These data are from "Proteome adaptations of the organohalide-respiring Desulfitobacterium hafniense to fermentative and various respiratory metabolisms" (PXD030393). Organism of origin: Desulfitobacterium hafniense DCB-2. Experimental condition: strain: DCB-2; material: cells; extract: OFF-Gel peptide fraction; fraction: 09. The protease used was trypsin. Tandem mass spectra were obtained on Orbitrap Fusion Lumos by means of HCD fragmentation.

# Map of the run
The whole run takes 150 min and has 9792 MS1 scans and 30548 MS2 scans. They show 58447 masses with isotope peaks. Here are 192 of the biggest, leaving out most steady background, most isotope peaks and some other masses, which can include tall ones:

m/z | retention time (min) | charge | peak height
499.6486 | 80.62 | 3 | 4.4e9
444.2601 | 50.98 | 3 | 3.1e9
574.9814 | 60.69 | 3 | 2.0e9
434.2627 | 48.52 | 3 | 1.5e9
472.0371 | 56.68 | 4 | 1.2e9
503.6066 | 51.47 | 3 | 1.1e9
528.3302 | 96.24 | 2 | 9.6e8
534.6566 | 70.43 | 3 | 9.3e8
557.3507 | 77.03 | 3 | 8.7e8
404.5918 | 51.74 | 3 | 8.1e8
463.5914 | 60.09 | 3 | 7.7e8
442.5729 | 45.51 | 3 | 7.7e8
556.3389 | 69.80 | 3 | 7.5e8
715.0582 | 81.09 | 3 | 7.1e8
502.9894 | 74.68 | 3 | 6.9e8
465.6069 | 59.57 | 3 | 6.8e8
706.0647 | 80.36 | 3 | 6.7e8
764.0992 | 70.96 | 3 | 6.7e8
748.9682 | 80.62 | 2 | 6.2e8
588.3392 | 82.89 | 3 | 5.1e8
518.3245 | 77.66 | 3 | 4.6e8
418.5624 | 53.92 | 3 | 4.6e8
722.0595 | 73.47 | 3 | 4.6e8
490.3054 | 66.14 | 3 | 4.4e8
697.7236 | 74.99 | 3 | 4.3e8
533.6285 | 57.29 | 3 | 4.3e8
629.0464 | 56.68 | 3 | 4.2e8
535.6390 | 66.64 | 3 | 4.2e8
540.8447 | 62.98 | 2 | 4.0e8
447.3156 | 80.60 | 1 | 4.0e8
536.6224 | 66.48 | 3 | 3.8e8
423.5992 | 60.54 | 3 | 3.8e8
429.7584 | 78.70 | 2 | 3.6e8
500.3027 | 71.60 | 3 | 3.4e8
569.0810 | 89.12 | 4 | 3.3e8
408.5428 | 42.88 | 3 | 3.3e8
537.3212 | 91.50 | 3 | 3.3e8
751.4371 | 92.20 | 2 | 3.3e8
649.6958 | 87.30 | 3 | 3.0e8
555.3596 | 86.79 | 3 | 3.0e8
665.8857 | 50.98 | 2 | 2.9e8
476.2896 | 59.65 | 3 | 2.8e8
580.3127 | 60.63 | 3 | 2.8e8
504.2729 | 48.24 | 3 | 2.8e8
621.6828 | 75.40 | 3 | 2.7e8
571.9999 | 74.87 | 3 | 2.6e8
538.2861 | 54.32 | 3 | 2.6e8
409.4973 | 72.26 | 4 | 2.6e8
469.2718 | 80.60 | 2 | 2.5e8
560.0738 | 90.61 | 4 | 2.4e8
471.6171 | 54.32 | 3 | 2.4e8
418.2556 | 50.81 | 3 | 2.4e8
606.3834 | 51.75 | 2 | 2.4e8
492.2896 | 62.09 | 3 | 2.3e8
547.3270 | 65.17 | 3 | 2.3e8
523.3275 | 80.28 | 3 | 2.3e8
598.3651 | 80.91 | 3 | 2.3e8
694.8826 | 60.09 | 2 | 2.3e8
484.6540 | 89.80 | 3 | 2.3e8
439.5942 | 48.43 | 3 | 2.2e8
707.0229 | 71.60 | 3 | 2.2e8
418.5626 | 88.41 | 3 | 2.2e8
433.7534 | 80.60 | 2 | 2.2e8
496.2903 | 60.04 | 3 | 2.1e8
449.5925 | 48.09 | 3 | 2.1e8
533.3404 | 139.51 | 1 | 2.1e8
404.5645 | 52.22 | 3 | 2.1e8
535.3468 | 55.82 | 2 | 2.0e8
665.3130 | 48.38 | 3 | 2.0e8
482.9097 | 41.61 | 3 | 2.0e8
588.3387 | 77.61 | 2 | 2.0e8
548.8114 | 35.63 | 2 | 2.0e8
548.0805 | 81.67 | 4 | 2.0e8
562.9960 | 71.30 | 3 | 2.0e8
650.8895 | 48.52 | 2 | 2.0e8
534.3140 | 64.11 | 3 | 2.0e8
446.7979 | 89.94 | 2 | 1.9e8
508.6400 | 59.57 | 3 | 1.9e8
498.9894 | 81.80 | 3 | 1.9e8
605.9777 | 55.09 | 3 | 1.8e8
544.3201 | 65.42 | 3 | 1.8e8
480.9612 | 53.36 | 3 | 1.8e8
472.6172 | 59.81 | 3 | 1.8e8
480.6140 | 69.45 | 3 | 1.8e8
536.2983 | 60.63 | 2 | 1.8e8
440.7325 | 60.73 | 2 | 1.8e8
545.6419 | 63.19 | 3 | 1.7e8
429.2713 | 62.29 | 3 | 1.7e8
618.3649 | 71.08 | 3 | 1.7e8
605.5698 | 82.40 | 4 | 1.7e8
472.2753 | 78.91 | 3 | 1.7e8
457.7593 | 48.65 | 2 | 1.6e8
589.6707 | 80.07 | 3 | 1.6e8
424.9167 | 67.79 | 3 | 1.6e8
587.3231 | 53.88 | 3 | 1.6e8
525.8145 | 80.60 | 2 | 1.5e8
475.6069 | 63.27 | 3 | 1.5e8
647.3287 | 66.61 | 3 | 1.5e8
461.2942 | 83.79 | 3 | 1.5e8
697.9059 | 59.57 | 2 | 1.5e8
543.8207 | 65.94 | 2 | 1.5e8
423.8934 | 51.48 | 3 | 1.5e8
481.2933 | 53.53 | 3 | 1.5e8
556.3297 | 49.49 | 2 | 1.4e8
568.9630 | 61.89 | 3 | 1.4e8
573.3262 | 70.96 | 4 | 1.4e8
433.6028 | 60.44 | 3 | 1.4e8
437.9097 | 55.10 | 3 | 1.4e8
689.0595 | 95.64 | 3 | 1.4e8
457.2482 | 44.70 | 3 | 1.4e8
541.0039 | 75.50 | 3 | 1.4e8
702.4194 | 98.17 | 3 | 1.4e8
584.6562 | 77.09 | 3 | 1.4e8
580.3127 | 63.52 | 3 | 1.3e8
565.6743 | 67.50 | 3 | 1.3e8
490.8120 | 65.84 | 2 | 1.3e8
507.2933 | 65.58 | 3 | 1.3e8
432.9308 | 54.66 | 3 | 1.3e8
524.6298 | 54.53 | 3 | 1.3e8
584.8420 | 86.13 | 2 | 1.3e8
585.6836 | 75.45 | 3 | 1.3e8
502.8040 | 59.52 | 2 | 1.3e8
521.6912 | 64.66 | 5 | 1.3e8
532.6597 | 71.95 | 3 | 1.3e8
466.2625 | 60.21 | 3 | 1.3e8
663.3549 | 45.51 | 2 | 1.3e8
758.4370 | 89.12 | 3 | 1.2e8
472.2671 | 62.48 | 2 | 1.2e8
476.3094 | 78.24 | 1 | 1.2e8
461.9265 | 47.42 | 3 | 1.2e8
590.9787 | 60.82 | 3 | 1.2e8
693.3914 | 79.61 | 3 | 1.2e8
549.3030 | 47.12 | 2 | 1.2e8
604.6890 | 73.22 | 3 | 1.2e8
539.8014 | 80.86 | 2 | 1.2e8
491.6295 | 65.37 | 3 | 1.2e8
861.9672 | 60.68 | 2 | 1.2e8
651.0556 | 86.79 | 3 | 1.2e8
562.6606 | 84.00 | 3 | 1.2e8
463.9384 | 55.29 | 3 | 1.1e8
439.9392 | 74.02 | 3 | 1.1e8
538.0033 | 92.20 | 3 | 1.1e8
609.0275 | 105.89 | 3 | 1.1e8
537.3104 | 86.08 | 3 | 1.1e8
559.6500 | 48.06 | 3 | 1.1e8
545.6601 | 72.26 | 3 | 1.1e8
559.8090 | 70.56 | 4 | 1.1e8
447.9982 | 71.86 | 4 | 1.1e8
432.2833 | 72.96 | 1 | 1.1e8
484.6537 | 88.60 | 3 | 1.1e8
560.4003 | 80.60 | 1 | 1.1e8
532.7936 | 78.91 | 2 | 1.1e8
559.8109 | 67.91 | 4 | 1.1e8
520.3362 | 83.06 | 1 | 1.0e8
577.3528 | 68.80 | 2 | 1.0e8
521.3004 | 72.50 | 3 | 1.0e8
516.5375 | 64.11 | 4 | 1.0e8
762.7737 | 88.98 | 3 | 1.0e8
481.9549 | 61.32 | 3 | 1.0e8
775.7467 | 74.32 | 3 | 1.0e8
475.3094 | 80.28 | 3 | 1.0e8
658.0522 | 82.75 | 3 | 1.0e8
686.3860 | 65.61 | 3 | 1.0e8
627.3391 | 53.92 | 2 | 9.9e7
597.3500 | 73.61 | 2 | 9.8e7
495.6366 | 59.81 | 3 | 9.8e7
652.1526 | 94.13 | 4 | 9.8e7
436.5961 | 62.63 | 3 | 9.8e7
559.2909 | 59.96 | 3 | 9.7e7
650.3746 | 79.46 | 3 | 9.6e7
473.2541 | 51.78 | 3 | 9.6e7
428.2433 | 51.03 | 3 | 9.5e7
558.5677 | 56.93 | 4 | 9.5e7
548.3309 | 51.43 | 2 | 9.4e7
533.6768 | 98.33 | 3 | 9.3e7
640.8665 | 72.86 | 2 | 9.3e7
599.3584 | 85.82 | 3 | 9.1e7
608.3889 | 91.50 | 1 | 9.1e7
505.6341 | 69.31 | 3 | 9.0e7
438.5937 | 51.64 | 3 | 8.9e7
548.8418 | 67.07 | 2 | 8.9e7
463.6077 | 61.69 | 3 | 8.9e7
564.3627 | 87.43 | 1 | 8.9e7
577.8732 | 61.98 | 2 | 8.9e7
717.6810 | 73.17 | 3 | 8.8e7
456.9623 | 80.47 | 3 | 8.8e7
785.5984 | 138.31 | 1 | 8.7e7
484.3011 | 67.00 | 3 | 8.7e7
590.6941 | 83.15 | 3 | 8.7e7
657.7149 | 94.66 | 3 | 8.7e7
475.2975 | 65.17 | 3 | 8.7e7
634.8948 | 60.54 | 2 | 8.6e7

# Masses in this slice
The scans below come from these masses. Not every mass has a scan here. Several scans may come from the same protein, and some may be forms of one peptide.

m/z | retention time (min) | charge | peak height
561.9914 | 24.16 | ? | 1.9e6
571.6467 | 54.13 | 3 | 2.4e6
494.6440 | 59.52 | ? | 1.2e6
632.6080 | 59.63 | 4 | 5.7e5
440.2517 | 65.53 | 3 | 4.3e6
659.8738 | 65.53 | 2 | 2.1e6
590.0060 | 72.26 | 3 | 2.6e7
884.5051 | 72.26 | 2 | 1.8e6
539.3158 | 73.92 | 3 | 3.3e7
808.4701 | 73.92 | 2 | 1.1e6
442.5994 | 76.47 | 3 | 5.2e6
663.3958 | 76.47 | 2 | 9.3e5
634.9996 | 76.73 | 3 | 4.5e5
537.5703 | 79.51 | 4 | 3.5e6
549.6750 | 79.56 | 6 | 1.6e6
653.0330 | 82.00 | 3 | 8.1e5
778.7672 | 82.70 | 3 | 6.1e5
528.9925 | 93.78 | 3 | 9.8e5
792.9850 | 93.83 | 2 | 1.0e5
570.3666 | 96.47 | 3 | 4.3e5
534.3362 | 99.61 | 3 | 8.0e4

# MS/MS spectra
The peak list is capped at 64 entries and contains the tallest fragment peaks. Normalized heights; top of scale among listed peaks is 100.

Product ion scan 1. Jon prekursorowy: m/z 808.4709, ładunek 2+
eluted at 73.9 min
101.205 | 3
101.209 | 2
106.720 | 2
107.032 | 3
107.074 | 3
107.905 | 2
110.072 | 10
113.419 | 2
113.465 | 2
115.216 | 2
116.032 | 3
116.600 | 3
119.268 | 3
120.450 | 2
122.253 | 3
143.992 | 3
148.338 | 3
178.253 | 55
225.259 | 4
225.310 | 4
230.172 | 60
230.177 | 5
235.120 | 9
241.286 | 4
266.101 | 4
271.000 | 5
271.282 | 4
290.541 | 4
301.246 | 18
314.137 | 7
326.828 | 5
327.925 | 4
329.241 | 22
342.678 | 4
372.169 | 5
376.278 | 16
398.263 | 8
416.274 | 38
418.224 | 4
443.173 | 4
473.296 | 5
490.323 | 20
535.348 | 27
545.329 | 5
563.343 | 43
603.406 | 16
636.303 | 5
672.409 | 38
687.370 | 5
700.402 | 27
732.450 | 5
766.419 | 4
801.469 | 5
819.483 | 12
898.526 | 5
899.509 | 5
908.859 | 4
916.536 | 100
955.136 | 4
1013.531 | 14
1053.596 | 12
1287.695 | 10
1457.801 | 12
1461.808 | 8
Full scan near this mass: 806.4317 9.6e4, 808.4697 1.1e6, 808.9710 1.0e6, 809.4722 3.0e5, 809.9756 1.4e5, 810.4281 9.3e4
Proposed peptides:
#1 [+229.1629]-VSFHPSEINK[+229.1629]: confident
Peak annotations: 376.278: y1+, 490.323: y2+, 603.406: y3+, 732.450: y4+, 819.483: y5+, 916.536: y6+, 1053.596: y7+, 1287.695: y9+, 329.241: b1+, 416.274: b2+, 563.343: b3+, 700.402: b4+, 1013.531: b7+, 473.296: y2-NH3+, 801.469: y5-H2O+, 898.526: y6-H2O+, 899.509: y6-NH3+, 398.263: b2-H2O+, 545.329: b3-H2O+, 301.246: a1+, 535.348: a3+, 672.409: a4+, 235.120: HP internal, 314.137: PSE internal, 372.169: SFH internal, 110.072: immonium H, 230.172: tag ion

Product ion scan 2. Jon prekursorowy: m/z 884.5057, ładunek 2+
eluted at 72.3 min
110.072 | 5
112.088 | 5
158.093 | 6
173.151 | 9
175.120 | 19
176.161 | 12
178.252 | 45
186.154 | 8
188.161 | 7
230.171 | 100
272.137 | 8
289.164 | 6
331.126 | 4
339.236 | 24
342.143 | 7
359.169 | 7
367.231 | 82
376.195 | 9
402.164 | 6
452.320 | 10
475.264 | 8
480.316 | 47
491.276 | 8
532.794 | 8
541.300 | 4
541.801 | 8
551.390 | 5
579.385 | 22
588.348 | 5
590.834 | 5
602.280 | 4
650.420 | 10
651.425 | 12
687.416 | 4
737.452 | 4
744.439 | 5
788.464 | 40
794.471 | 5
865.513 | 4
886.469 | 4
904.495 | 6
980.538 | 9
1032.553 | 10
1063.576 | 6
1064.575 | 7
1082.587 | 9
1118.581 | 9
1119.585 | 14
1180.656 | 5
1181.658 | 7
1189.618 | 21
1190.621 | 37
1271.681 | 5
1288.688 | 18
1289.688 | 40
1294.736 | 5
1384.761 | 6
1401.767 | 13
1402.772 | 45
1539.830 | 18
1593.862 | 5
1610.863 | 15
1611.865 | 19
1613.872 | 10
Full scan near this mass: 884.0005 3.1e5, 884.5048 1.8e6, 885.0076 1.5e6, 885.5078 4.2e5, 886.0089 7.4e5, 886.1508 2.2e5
Proposed peptides:
#1 [+229.1629]-HLVASGADTVLVSNR: confident
Peak annotations: 175.120: y1+, 289.164: y2+, 376.195: y3+, 475.264: y4+, 588.348: y5+, 687.416: y6+, 788.464: y7+, 1118.581: y11+, 1189.618: y12+, 1288.688: y13+, 1401.767: y14+, 367.231: b1+, 480.316: b2+, 579.385: b3+, 650.420: b4+, 737.452: b5+, 794.471: b6+, 865.513: b7+, 980.538: b8+, 541.300: b9++, 1180.656: b10+, 590.834: b10++, 158.093: y1-NH3+, 272.137: y2-NH3+, 359.169: y3-NH3+, 886.469: y8-NH3+, 1384.761: y14-NH3+, 1063.576: b9-H2O+, 339.236: a1+, 452.320: a2+, 551.390: a3+, 331.126: SGAD internal, 110.072: immonium H, 112.088: immonium R-NH3, 230.171: tag ion, 1064.575: b9-H2O+ M+1

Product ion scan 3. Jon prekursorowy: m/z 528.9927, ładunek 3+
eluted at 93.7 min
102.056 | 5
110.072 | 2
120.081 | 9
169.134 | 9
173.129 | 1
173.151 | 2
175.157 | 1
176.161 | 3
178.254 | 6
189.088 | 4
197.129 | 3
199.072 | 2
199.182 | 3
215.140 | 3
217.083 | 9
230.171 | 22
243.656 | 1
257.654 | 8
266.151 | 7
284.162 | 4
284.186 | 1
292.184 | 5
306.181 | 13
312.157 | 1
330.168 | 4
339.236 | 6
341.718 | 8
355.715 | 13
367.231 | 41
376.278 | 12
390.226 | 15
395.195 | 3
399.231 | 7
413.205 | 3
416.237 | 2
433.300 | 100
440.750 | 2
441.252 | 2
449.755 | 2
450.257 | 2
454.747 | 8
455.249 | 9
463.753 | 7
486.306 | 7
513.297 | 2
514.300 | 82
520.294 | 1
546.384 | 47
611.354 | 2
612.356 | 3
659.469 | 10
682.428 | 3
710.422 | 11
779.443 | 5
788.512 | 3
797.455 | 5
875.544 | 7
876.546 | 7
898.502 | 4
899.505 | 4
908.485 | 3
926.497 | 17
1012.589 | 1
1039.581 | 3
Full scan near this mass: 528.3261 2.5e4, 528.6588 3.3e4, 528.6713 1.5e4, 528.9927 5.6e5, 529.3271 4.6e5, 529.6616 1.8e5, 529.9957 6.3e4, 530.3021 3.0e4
Proposed peptides:
#1 [+229.1629]-HFPVSELLGK[+229.1629]: confident
Peak annotations: 376.278: y1+, 433.300: y2+, 546.384: y3+, 659.469: y4+, 788.512: y5+, 875.544: y6+, 367.231: b1+, 514.300: b2+, 257.654: b2++, 611.354: b3+, 306.181: b3++, 710.422: b4+, 355.715: b4++, 797.455: b5+, 399.231: b5++, 926.497: b6+, 463.753: b6++, 1039.581: b7+, 520.294: b7++, 779.443: b5-H2O+, 390.226: b5-H2O++, 908.485: b6-H2O+, 454.747: b6-H2O++, 339.236: a1+, 486.306: a2+, 682.428: a4+, 898.502: a6+, 169.134: PV-CO internal, 189.088: SE-CO internal, 197.129: PV internal, 199.072: SE-H2O internal, 217.083: SE internal, 266.151: PVS-H2O internal, 284.162: PVS internal, 312.157: SEL-H2O internal, 330.168: SEL internal, 413.205: PVSE internal, 102.056: immonium E, 110.072: immonium H, 120.081: immonium F, 230.171: tag ion, 455.249: b6-H2O++ M+1, 876.546: y6+ M+1, 899.505: a6+ M+1

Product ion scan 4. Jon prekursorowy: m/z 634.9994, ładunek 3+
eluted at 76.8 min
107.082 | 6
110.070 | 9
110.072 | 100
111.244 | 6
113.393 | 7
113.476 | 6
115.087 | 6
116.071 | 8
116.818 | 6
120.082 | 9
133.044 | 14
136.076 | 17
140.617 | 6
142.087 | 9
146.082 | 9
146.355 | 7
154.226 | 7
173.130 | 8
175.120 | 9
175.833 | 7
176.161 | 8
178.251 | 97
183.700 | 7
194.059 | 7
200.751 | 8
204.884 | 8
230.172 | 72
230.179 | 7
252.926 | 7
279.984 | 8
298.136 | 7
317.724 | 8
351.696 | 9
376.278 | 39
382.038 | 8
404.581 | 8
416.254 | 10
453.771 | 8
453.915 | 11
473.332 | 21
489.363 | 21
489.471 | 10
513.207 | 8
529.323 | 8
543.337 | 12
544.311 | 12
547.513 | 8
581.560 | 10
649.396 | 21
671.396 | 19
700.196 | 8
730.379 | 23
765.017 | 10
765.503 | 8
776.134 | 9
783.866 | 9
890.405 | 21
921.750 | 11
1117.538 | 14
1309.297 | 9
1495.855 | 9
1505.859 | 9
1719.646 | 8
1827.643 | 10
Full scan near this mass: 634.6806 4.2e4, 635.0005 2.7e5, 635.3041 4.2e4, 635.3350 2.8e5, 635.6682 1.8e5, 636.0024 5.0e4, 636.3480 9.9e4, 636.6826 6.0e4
Proposed peptides:
#1 [+229.1629]-WQADC[+57.0215]LNHC[+57.0215]IK[+229.1629]: confident
Peak annotations: 376.278: y1+, 489.363: y2+, 649.396: y3+, 416.254: b1+, 544.311: b2+, 730.379: b4+, 890.405: b5+, 1117.538: b7+, 110.072: immonium H, 133.044: immonium C(cam), 230.172: tag ion

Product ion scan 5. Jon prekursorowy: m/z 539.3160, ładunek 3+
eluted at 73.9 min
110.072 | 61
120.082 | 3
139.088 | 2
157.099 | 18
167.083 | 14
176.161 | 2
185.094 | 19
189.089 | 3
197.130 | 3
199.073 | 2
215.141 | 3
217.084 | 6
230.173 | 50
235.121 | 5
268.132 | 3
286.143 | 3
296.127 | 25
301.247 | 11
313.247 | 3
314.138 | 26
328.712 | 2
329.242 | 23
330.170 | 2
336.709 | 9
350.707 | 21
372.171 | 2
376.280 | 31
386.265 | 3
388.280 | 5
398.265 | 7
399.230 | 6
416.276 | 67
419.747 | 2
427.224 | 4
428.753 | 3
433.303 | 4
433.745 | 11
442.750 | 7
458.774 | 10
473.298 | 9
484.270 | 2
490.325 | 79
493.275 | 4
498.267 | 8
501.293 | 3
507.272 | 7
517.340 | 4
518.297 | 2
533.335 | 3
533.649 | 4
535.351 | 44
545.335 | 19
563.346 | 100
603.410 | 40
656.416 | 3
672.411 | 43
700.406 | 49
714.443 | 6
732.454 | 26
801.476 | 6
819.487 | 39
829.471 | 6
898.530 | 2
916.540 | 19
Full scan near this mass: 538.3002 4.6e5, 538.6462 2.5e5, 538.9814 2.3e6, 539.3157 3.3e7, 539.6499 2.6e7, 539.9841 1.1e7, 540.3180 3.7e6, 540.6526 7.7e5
Same neutral mass as scan 1, at another charge and at about the same time. Recurring here: scan 1's b3+, b4+, y1+, y2+, y3+, y4+, y5+ and y6+.
Proposed peptides:
#1 [+229.1629]-VSFHPSEINK[+229.1629]: confident
Peak annotations: 376.280: y1+, 490.325: y2+, 603.410: y3+, 732.454: y4+, 819.487: y5+, 916.540: y6+, 458.774: y6++, 329.242: b1+, 416.276: b2+, 563.346: b3+, 700.406: b4+, 350.707: b4++, 399.230: b5++, 442.750: b6++, 507.272: b7++, 473.298: y2-NH3+, 714.443: y4-H2O+, 801.476: y5-H2O+, 898.530: y6-H2O+, 518.297: y7-H2O++, 398.265: b2-H2O+, 545.335: b3-H2O+, 433.745: b6-H2O++, 498.267: b7-H2O++, 301.247: a1+, 388.280: a2+, 535.351: a3+, 672.411: a4+, 157.099: PS-CO internal, 167.083: PS-H2O internal, 185.094: PS internal, 189.089: SE-CO internal, 199.073: SE-H2O internal, 217.084: SE internal, 235.121: HP internal, 296.127: PSE-H2O internal, 314.138: PSE internal, 330.170: SEI internal, 372.171: SFH internal, 427.224: PSEI internal, 110.072: immonium H, 120.082: immonium F, 230.173: tag ion

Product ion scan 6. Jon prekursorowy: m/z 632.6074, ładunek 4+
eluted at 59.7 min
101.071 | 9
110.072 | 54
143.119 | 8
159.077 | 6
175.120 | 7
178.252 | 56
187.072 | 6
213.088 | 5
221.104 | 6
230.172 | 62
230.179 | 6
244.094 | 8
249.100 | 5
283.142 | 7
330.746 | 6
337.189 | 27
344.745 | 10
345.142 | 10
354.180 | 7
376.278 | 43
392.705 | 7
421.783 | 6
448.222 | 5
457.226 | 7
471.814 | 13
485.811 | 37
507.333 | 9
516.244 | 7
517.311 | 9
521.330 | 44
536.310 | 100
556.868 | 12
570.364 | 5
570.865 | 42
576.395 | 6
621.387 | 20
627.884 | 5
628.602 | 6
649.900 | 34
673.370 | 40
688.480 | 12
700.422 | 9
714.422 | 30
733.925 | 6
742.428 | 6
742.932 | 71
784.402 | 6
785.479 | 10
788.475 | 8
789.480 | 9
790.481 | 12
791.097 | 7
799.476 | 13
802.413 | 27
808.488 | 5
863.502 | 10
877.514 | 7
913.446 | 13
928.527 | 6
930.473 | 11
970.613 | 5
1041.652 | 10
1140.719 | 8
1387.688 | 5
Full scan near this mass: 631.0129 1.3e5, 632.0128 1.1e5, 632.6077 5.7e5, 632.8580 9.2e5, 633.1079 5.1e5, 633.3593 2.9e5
Proposed peptides:
#1 [+229.1629]-TK[+229.1629]PGQAVTGEGIQEHC[+57.0215]K[+229.1629]: confident
Peak annotations: 376.278: y1+, 536.310: y2+, 673.370: y3+, 337.189: y3++, 802.413: y4+, 930.473: y5+, 1387.688: y10+, 688.480: b2+, 344.745: b2++, 421.783: b4++, 970.613: b5+, 485.811: b5++, 1041.652: b6+, 521.330: b6++, 1140.719: b7+, 570.865: b7++, 621.387: b8++, 649.900: b9++, 714.422: b10++, 742.932: b11++, 799.476: b12++, 863.502: b13++, 784.402: y4-H2O+, 392.705: y4-H2O++, 913.446: y5-NH3+, 457.226: y5-NH3++, 733.925: b11-H2O++, 159.077: TG internal, 187.072: GE internal, 244.094: GEG internal, 283.142: PGQ internal, 345.142: TGEG internal, 354.180: PGQA internal, 101.071: immonium Q, 110.072: immonium H, 230.172: tag ion

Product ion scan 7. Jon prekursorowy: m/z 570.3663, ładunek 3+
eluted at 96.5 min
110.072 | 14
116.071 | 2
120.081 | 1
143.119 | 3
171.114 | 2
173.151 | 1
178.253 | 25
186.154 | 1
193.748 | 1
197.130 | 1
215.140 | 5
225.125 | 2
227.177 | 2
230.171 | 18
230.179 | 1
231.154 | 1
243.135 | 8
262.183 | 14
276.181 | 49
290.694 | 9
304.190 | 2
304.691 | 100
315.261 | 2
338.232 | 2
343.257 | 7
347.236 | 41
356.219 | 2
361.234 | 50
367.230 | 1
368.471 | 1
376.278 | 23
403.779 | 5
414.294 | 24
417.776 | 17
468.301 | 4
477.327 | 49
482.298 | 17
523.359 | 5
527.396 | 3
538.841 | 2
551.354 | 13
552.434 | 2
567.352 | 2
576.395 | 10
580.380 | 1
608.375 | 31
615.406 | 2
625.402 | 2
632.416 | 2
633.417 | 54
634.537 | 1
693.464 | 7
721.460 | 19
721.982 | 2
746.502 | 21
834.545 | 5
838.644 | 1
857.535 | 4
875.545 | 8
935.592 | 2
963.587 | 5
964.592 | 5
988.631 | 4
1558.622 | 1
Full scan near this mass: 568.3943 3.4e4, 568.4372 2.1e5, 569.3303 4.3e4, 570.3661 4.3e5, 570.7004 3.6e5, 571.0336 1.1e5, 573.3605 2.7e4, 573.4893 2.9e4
Proposed peptides:
#1 [+229.1629]-LAHGLLELGVTK[+229.1629]: confident
Peak annotations: 376.278: y1+, 477.327: y2+, 576.395: y3+, 633.417: y4+, 746.502: y5+, 875.545: y6+, 988.631: y7+, 343.257: b1+, 414.294: b2+, 551.354: b3+, 276.181: b3++, 608.375: b4+, 304.691: b4++, 721.460: b5+, 361.234: b5++, 834.545: b6+, 417.776: b6++, 963.587: b7+, 482.298: b7++, 538.841: b8++, 567.352: b9++, 615.406: y4-H2O+, 857.535: y6-H2O+, 315.261: a1+, 523.359: a3+, 580.380: a4+, 693.464: a5+, 935.592: a7+, 143.119: GL-CO internal, 171.114: GL internal, 215.140: LE-CO internal, 225.125: LE-H2O internal, 227.177: LL internal, 243.135: LE internal, 356.219: LLE internal, 110.072: immonium H, 230.171: tag ion, 964.592: b7+ M+1

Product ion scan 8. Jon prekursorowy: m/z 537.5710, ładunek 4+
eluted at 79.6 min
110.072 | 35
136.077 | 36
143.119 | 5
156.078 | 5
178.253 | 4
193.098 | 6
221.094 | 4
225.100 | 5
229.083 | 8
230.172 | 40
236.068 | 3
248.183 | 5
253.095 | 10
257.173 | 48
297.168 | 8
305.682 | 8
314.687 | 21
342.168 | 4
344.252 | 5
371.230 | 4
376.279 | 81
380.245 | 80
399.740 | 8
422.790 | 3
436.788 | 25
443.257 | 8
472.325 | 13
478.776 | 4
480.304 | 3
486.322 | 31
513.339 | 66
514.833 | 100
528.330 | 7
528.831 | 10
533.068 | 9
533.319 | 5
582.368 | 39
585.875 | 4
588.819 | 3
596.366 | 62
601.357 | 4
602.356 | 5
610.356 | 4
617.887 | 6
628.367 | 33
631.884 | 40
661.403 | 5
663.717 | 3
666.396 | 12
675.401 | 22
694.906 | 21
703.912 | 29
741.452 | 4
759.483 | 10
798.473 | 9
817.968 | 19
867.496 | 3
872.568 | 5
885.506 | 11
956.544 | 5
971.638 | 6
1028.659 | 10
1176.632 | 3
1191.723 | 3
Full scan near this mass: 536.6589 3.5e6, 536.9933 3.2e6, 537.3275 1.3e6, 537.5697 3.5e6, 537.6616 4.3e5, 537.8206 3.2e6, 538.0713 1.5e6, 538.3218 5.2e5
Proposed peptides:
#1 [+229.1629]-K[+229.1629]GDLVGYASGLDHK[+229.1629]: confident
Peak annotations: 376.279: y1+, 513.339: y2+, 257.173: y2++, 628.367: y3+, 314.687: y3++, 741.452: y4+, 371.230: y4++, 798.473: y5+, 399.740: y5++, 885.506: y6+, 443.257: y6++, 956.544: y7+, 478.776: y7++, 1176.632: y9+, 588.819: y9++, 759.483: b3+, 380.245: b3++, 872.568: b4+, 436.788: b4++, 971.638: b5+, 486.322: b5++, 1028.659: b6+, 514.833: b6++, 1191.723: b7+, 596.366: b7++, 631.884: b8++, 675.401: b9++, 703.912: b10++, 817.968: b12++, 610.356: y3-H2O+, 305.682: y3-H2O++, 867.496: y6-H2O+, 666.396: b9-H2O++, 694.906: b10-H2O++, 533.068: parent-H2O++++, 533.319: parent-NH3++++, 193.098: GY-CO internal, 221.094: GY internal, 225.100: DH-CO internal, 253.095: DH internal, 110.072: immonium H, 136.077: immonium Y, 230.172: tag ion

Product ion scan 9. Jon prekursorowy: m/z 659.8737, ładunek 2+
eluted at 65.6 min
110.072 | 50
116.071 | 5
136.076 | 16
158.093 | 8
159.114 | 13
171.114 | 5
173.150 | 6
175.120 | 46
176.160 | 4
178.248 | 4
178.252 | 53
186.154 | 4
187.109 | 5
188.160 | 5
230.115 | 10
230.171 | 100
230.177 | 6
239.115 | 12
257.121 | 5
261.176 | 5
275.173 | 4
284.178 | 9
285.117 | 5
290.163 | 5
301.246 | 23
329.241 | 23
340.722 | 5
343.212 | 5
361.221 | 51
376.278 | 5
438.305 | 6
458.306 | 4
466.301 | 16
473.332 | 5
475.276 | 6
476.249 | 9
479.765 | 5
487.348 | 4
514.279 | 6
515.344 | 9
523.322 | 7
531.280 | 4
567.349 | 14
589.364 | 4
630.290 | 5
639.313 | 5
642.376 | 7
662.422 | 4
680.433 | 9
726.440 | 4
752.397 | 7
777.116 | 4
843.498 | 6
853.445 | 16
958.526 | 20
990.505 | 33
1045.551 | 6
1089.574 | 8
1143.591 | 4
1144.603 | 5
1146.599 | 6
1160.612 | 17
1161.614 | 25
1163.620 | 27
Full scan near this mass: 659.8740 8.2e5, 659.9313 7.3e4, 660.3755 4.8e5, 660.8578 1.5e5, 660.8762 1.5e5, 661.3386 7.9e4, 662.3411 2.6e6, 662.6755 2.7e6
Proposed peptides:
#1 [+229.1629]-VHTLYDSVR: confident
Peak annotations: 175.120: y1+, 361.221: y3+, 476.249: y4+, 639.313: y5+, 752.397: y6+, 853.445: y7+, 990.505: y8+, 329.241: b1+, 466.301: b2+, 567.349: b3+, 680.433: b4+, 340.722: b4++, 843.498: b5+, 958.526: b6+, 479.765: b6++, 1045.551: b7+, 158.093: y1-NH3+, 343.212: y3-H2O+, 230.115: y4-NH3++, 662.422: b4-H2O+, 514.279: b7-H2O++, 301.246: a1+, 438.305: a2+, 159.114: SV-CO internal, 187.109: SV internal, 239.115: HT internal, 110.072: immonium H, 136.076: immonium Y, 230.171: tag ion

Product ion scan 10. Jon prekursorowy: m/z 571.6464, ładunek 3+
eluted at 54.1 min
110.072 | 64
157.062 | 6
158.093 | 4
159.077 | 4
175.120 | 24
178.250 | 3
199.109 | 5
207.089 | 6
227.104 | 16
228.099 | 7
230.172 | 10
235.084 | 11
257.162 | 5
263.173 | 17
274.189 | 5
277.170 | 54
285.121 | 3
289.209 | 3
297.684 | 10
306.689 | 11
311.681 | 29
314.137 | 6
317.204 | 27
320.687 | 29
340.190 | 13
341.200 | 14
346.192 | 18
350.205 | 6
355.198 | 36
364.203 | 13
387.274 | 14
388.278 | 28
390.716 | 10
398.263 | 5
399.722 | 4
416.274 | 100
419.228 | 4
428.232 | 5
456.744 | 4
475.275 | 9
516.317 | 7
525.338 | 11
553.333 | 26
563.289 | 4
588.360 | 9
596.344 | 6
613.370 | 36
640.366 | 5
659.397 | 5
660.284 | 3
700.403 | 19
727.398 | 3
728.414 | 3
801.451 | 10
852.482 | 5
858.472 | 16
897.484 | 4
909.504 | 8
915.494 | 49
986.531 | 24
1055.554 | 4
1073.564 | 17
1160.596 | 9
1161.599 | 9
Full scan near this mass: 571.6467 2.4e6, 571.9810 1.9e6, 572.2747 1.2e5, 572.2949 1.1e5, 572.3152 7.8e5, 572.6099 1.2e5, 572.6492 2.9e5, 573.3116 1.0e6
Proposed peptides:
#1 [+229.1629]-SVHSSAGGTSPEIVR: confident
Peak annotations: 175.120: y1+, 274.189: y2+, 387.274: y3+, 516.317: y4+, 613.370: y5+, 700.403: y6+, 801.451: y7+, 858.472: y8+, 915.494: y9+, 986.531: y10+, 1073.564: y11+, 1160.596: y12+, 317.204: b1+, 416.274: b2+, 553.333: b3+, 277.170: b3++, 640.366: b4+, 320.687: b4++, 727.398: b5+, 364.203: b5++, 399.722: b6++, 428.232: b7++, 456.744: b8++, 158.093: y1-NH3+, 257.162: y2-NH3+, 596.344: y5-NH3+, 897.484: y9-H2O+, 1055.554: y11-H2O+, 398.263: b2-H2O+, 311.681: b4-H2O++, 355.198: b5-H2O++, 390.716: b6-H2O++, 419.228: b7-H2O++, 289.209: a1+, 388.278: a2+, 525.338: a3+, 159.077: SA internal, 199.109: PE-CO internal, 227.104: PE internal, 314.137: SPE internal, 340.190: PEI internal, 110.072: immonium H, 230.172: tag ion, 1161.599: y12+ M+1

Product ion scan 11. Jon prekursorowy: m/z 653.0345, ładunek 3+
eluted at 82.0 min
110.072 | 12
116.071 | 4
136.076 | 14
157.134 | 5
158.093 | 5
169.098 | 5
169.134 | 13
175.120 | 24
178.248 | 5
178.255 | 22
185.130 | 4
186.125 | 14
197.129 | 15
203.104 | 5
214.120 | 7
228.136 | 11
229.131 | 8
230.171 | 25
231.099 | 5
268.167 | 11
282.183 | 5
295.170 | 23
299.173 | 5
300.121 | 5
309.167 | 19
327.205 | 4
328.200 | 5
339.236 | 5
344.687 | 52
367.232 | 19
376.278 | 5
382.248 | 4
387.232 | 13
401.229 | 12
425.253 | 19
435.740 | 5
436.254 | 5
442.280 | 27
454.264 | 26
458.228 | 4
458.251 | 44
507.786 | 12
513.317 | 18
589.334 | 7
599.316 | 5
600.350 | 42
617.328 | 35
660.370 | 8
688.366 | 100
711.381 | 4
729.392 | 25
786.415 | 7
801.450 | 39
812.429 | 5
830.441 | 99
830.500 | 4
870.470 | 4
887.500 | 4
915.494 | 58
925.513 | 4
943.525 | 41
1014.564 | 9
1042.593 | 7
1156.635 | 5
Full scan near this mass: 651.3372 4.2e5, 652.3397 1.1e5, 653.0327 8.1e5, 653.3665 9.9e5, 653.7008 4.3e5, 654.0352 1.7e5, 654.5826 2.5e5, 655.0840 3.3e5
Proposed peptides:
#1 [+229.1629]-HSYALNVITESAPVAR: confident
Peak annotations: 175.120: y1+, 442.280: y4+, 513.317: y5+, 600.350: y6+, 729.392: y7+, 830.441: y8+, 943.525: y9+, 1042.593: y10+, 1156.635: y11+, 367.232: b1+, 454.264: b2+, 617.328: b3+, 309.167: b3++, 688.366: b4+, 344.687: b4++, 801.450: b5+, 401.229: b5++, 915.494: b6+, 458.251: b6++, 1014.564: b7+, 507.786: b7++, 158.093: y1-NH3+, 229.131: y2-NH3+, 328.200: y3-NH3+, 425.253: y4-NH3+, 711.381: y7-H2O+, 812.429: y8-H2O+, 925.513: y9-H2O+, 436.254: b2-H2O+, 599.316: b3-H2O+, 339.236: a1+, 589.334: a3+, 660.370: a4+, 887.500: a6+, 157.134: AL-CO internal, 169.098: AP internal, 169.134: PV-CO internal, 185.130: AL internal, 186.125: NV-CO internal, 197.129: PV internal, 203.104: TE-CO internal, 214.120: NV internal, 228.136: LN internal, 231.099: TE internal, 268.167: APV internal, 299.173: ALN internal, 327.205: LNV internal, 110.072: immonium H, 136.076: immonium Y, 230.171: tag ion

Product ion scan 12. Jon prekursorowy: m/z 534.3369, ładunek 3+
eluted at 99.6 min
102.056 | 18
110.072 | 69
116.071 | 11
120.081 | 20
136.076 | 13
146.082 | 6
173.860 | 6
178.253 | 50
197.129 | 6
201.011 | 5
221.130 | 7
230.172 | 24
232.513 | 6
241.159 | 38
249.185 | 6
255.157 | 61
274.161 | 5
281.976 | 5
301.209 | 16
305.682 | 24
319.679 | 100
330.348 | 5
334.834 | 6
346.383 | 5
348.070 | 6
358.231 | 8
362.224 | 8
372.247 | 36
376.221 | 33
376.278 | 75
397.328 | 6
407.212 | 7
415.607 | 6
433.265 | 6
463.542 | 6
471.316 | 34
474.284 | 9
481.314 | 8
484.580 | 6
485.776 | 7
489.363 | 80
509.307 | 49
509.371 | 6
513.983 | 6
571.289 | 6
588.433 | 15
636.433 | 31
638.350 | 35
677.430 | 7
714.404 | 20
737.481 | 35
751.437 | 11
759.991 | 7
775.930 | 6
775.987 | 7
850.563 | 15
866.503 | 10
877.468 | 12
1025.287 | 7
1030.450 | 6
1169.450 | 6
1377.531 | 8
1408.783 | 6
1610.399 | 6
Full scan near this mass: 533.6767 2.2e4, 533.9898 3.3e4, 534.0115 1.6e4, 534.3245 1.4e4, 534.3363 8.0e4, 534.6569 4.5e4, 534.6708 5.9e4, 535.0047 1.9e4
Proposed peptides:
#1 [+229.1629]-AAHELLTFLK[+229.1629]: confident
Peak annotations: 376.278: y1+, 489.363: y2+, 636.433: y3+, 737.481: y4+, 850.563: y5+, 301.209: b1+, 372.247: b2+, 509.307: b3+, 255.157: b3++, 638.350: b4+, 319.679: b4++, 751.437: b5+, 376.221: b5++, 474.284: b7-H2O++, 481.314: a3+, 102.056: immonium E, 110.072: immonium H, 120.081: immonium F, 230.172: tag ion

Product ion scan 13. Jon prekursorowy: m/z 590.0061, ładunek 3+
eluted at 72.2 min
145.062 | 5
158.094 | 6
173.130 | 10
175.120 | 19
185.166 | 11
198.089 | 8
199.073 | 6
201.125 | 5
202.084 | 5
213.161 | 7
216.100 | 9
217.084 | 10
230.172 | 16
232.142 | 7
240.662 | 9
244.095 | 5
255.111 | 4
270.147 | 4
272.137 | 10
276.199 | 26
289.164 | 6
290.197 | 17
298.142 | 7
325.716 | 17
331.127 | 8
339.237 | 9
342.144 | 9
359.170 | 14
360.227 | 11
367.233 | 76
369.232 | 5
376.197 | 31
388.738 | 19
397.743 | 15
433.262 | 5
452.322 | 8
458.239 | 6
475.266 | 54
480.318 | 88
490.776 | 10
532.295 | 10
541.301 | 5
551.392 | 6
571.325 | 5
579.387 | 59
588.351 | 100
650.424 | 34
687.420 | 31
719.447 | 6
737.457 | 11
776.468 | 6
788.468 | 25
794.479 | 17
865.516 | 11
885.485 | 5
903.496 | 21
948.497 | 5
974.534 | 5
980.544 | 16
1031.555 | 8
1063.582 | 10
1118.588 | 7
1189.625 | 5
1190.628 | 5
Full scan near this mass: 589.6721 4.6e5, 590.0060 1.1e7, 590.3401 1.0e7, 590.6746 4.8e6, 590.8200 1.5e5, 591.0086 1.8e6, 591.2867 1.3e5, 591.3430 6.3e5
The same neutral mass as scan 2, in a different charge state and at about the same time. Shared peaks include that scan's y2+, y3+, y4+, y5+, y6+, y7+, y11+ and y12+.
Proposed peptides:
#1 [+229.1629]-HLVASGADTVLVSNR: confident
Peak annotations: 175.120: y1+, 289.164: y2+, 376.197: y3+, 475.266: y4+, 588.351: y5+, 687.420: y6+, 788.468: y7+, 903.496: y8+, 974.534: y9+, 1031.555: y10+, 1118.588: y11+, 1189.625: y12+, 367.233: b1+, 480.318: b2+, 240.662: b2++, 579.387: b3+, 290.197: b3++, 650.424: b4+, 325.716: b4++, 737.457: b5+, 369.232: b5++, 794.479: b6+, 397.743: b6++, 865.516: b7+, 433.262: b7++, 980.544: b8+, 490.776: b8++, 541.301: b9++, 158.094: y1-NH3+, 272.137: y2-NH3+, 359.170: y3-NH3+, 458.239: y4-NH3+, 571.325: y5-NH3+, 885.485: y8-H2O+, 719.447: b5-H2O+, 360.227: b5-H2O++, 776.468: b6-H2O+, 388.738: b6-H2O++, 1063.582: b9-H2O+, 532.295: b9-H2O++, 339.237: a1+, 452.322: a2+, 551.392: a3+, 145.062: SG internal, 173.130: TV-CO internal, 185.166: LV-CO internal, 198.089: ASG-H2O internal, 199.073: DT-H2O internal, 201.125: TV internal, 202.084: SN internal, 213.161: LV internal, 216.100: ASG internal, 217.084: DT internal, 244.095: GAD internal, 331.127: SGAD internal, 230.172: tag ion, 1190.628: y12+ M+1

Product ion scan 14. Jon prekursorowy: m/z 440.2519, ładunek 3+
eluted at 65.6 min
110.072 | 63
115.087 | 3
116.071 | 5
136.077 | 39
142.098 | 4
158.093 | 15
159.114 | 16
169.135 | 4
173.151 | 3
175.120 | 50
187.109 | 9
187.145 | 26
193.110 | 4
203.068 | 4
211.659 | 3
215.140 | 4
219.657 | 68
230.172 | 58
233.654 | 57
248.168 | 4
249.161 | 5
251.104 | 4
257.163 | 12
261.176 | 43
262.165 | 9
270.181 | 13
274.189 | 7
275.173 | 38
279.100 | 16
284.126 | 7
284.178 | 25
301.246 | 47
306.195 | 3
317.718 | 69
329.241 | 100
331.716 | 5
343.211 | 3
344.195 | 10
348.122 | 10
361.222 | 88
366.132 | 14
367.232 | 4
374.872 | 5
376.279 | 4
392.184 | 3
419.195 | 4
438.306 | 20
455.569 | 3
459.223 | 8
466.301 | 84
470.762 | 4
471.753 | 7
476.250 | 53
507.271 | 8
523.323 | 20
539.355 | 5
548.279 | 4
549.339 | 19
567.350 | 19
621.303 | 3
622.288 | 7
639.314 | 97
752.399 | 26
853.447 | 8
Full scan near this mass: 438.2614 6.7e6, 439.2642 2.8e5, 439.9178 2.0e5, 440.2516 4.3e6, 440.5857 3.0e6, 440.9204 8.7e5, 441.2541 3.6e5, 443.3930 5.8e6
Same neutral mass as scan 9, in a different charge state and at about the same time. The peaks in common include scan 9's b2+, b3+, y1+, y3+, y4+, y5+, y6+ and y7+.
Proposed peptides:
#1 [+229.1629]-VHTLYDSVR: confident
Peak annotations: 175.120: y1+, 274.189: y2+, 361.222: y3+, 476.250: y4+, 639.314: y5+, 752.399: y6+, 853.447: y7+, 329.241: b1+, 466.301: b2+, 233.654: b2++, 567.350: b3+, 284.178: b3++, 158.093: y1-NH3+, 257.163: y2-NH3+, 343.211: y3-H2O+, 344.195: y3-NH3+, 459.223: y4-NH3+, 621.303: y5-H2O+, 622.288: y5-NH3+, 549.339: b3-H2O+, 275.173: b3-H2O++, 331.716: b4-H2O++, 470.762: b6-H2O++, 301.246: a1+, 438.306: a2+, 539.355: a3+, 159.114: SV-CO internal, 187.109: SV internal, 187.145: TL-CO internal, 203.068: DS internal, 215.140: TL internal, 251.104: YD-CO internal, 279.100: YD internal, 348.122: YDS-H2O internal, 366.132: YDS internal, 392.184: LYD internal, 110.072: immonium H, 136.077: immonium Y, 230.172: tag ion

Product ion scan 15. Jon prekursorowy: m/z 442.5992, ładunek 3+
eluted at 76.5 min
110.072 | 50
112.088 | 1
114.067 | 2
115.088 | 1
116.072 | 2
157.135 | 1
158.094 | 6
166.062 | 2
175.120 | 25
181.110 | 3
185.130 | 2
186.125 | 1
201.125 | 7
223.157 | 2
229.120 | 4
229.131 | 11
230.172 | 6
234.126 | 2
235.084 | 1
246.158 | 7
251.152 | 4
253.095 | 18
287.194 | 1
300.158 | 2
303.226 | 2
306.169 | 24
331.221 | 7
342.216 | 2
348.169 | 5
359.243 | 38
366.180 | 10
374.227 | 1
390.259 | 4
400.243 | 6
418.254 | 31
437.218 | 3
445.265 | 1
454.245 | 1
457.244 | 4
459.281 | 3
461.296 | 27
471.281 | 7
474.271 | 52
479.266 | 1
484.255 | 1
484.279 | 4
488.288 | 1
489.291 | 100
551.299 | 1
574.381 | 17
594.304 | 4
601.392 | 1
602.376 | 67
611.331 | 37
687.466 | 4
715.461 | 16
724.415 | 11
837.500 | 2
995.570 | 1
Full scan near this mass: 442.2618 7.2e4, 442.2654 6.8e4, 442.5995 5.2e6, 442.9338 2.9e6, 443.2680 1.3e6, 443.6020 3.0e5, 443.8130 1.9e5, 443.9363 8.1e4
Proposed peptides:
#1 [+229.1629]-TSALLHDIAR: confident
Peak annotations: 175.120: y1+, 246.158: y2+, 359.243: y3+, 474.271: y4+, 611.331: y5+, 306.169: y5++, 724.415: y6+, 837.500: y7+, 995.570: y9+, 331.221: b1+, 418.254: b2+, 489.291: b3+, 602.376: b4+, 715.461: b5+, 484.279: b7++, 158.094: y1-NH3+, 229.131: y2-NH3+, 342.216: y3-NH3+, 457.244: y4-NH3+, 594.304: y5-NH3+, 400.243: b2-H2O+, 471.281: b3-H2O+, 303.226: a1+, 390.259: a2+, 461.296: a3+, 574.381: a4+, 687.466: a5+, 157.135: AL-CO internal, 185.130: AL internal, 201.125: DI-CO internal, 223.157: LH-CO internal, 229.120: DI internal, 251.152: LH internal, 253.095: HD internal, 300.158: DIA internal, 366.180: LHD internal, 437.218: HDIA internal, 479.266: LLHD internal, 110.072: immonium H, 112.088: immonium R-NH3, 230.172: tag ion

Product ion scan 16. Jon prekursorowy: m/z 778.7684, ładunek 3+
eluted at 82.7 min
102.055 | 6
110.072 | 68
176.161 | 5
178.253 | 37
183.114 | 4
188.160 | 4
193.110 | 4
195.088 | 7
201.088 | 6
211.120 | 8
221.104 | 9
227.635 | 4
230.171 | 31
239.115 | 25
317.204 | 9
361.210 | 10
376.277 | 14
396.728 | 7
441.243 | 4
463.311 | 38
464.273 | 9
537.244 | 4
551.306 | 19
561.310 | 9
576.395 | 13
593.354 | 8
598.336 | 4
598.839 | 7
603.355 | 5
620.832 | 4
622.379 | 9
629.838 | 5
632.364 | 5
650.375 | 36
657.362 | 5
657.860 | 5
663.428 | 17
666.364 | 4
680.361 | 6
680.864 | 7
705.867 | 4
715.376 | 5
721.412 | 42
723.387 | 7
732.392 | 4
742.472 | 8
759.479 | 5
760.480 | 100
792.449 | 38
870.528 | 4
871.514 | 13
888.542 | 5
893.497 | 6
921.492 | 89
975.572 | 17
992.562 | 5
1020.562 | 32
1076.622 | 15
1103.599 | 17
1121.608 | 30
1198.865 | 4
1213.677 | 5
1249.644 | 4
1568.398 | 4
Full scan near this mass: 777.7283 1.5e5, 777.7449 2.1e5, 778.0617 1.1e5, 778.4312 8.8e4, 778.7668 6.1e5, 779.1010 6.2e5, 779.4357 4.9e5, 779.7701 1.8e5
Proposed peptides:
#1 [+229.1629]-SFSVAAEVTHTSQPSISK[+229.1629]: confident
Peak annotations: 376.277: y1+, 463.311: y2+, 576.395: y3+, 663.428: y4+, 760.480: y5+, 888.542: y6+, 975.572: y7+, 1076.622: y8+, 1213.677: y9+, 317.204: b1+, 464.273: b2+, 551.306: b3+, 650.375: b4+, 721.412: b5+, 792.449: b6+, 921.492: b7+, 1020.562: b8+, 1121.608: b9+, 629.838: b10++, 680.361: b11++, 742.472: y5-H2O+, 870.528: y6-H2O+, 871.514: y6-NH3+, 598.336: y9-H2O++, 632.364: b4-H2O+, 1103.599: b9-H2O+, 620.832: b10-H2O++, 622.379: a4+, 893.497: a7+, 992.562: a8+, 201.088: AE internal, 211.120: TH-CO internal, 221.104: TH-H2O internal, 239.115: TH internal, 102.055: immonium E, 110.072: immonium H, 230.171: tag ion, 680.864: b11++ M+1

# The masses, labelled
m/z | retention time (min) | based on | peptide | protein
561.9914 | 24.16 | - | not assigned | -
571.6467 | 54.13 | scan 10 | [+229.1629]-SVHSSAGGTSPEIVR | AMP-dependent synthetase and ligase (B8FXJ5)
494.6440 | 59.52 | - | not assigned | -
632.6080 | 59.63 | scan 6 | [+229.1629]-TK[+229.1629]PGQAVTGEGIQEHC[+57.0215]K[+229.1629] | AMP-dependent synthetase and ligase (B8FXJ5)
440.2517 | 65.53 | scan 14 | [+229.1629]-VHTLYDSVR | hemA
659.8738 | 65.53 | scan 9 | [+229.1629]-VHTLYDSVR | hemA
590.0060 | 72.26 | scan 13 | [+229.1629]-HLVASGADTVLVSNR | hemA
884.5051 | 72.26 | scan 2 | [+229.1629]-HLVASGADTVLVSNR | hemA
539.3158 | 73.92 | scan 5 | [+229.1629]-VSFHPSEINK[+229.1629] | hemA
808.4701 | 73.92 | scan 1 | [+229.1629]-VSFHPSEINK[+229.1629] | hemA
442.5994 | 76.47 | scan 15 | [+229.1629]-TSALLHDIAR | Metal dependent phosphohydrolase (B8G0A1)
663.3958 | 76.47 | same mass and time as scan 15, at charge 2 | [+229.1629]-TSALLHDIAR | Metal dependent phosphohydrolase (B8G0A1)
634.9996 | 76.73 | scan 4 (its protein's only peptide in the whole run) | [+229.1629]-WQADC[+57.0215]LNHC[+57.0215]IK[+229.1629] | Type I phosphodiesterase/nucleotide pyrophosphatase (B8G0G8) (rests on one peptide)
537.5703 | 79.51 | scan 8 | [+229.1629]-K[+229.1629]GDLVGYASGLDHK[+229.1629] | Methylated-DNA--protein-cysteine methyltransferase (B8G271)
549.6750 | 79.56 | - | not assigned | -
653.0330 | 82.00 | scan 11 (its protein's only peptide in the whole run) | [+229.1629]-HSYALNVITESAPVAR | whiA (rests on one peptide)
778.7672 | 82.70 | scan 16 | [+229.1629]-SFSVAAEVTHTSQPSISK[+229.1629] | Transcriptional regulator, LysR family (B8FY74)
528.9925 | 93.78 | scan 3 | [+229.1629]-HFPVSELLGK[+229.1629] | Methylated-DNA--protein-cysteine methyltransferase (B8G271)
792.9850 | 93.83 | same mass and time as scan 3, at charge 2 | [+229.1629]-HFPVSELLGK[+229.1629] | Methylated-DNA--protein-cysteine methyltransferase (B8G271)
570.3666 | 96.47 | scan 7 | [+229.1629]-LAHGLLELGVTK[+229.1629] | AMP-dependent synthetase and ligase (B8FXJ5)
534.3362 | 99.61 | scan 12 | [+229.1629]-AAHELLTFLK[+229.1629] | Transcriptional regulator, LysR family (B8FY74)

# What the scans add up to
- Scans 1, 2, 5, 9, 13 and 14: 3 peptides of Glutamyl-tRNA reductase (hemA, B8G2M3). These scans cover residues 21-30, 90-98 and 200-214 of its 443 residues.
- Scans 3 and 8: 2 peptides of Methylated-DNA--protein-cysteine methyltransferase (Dhaf_1333, B8G271). These scans cover residues 207-216 and 365-378 of its 391 residues.
- Scans 6, 7 and 10: 3 peptides of AMP-dependent synthetase and ligase (Dhaf_4595, B8FXJ5). These scans cover residues 45-56, 284-298 and 465-481 of its 525 residues.
- Scans 12 and 16: 2 peptides of Transcriptional regulator, LysR family (Dhaf_0898, B8FY74). These scans cover residues 17-34 and 279-288 of its 293 residues.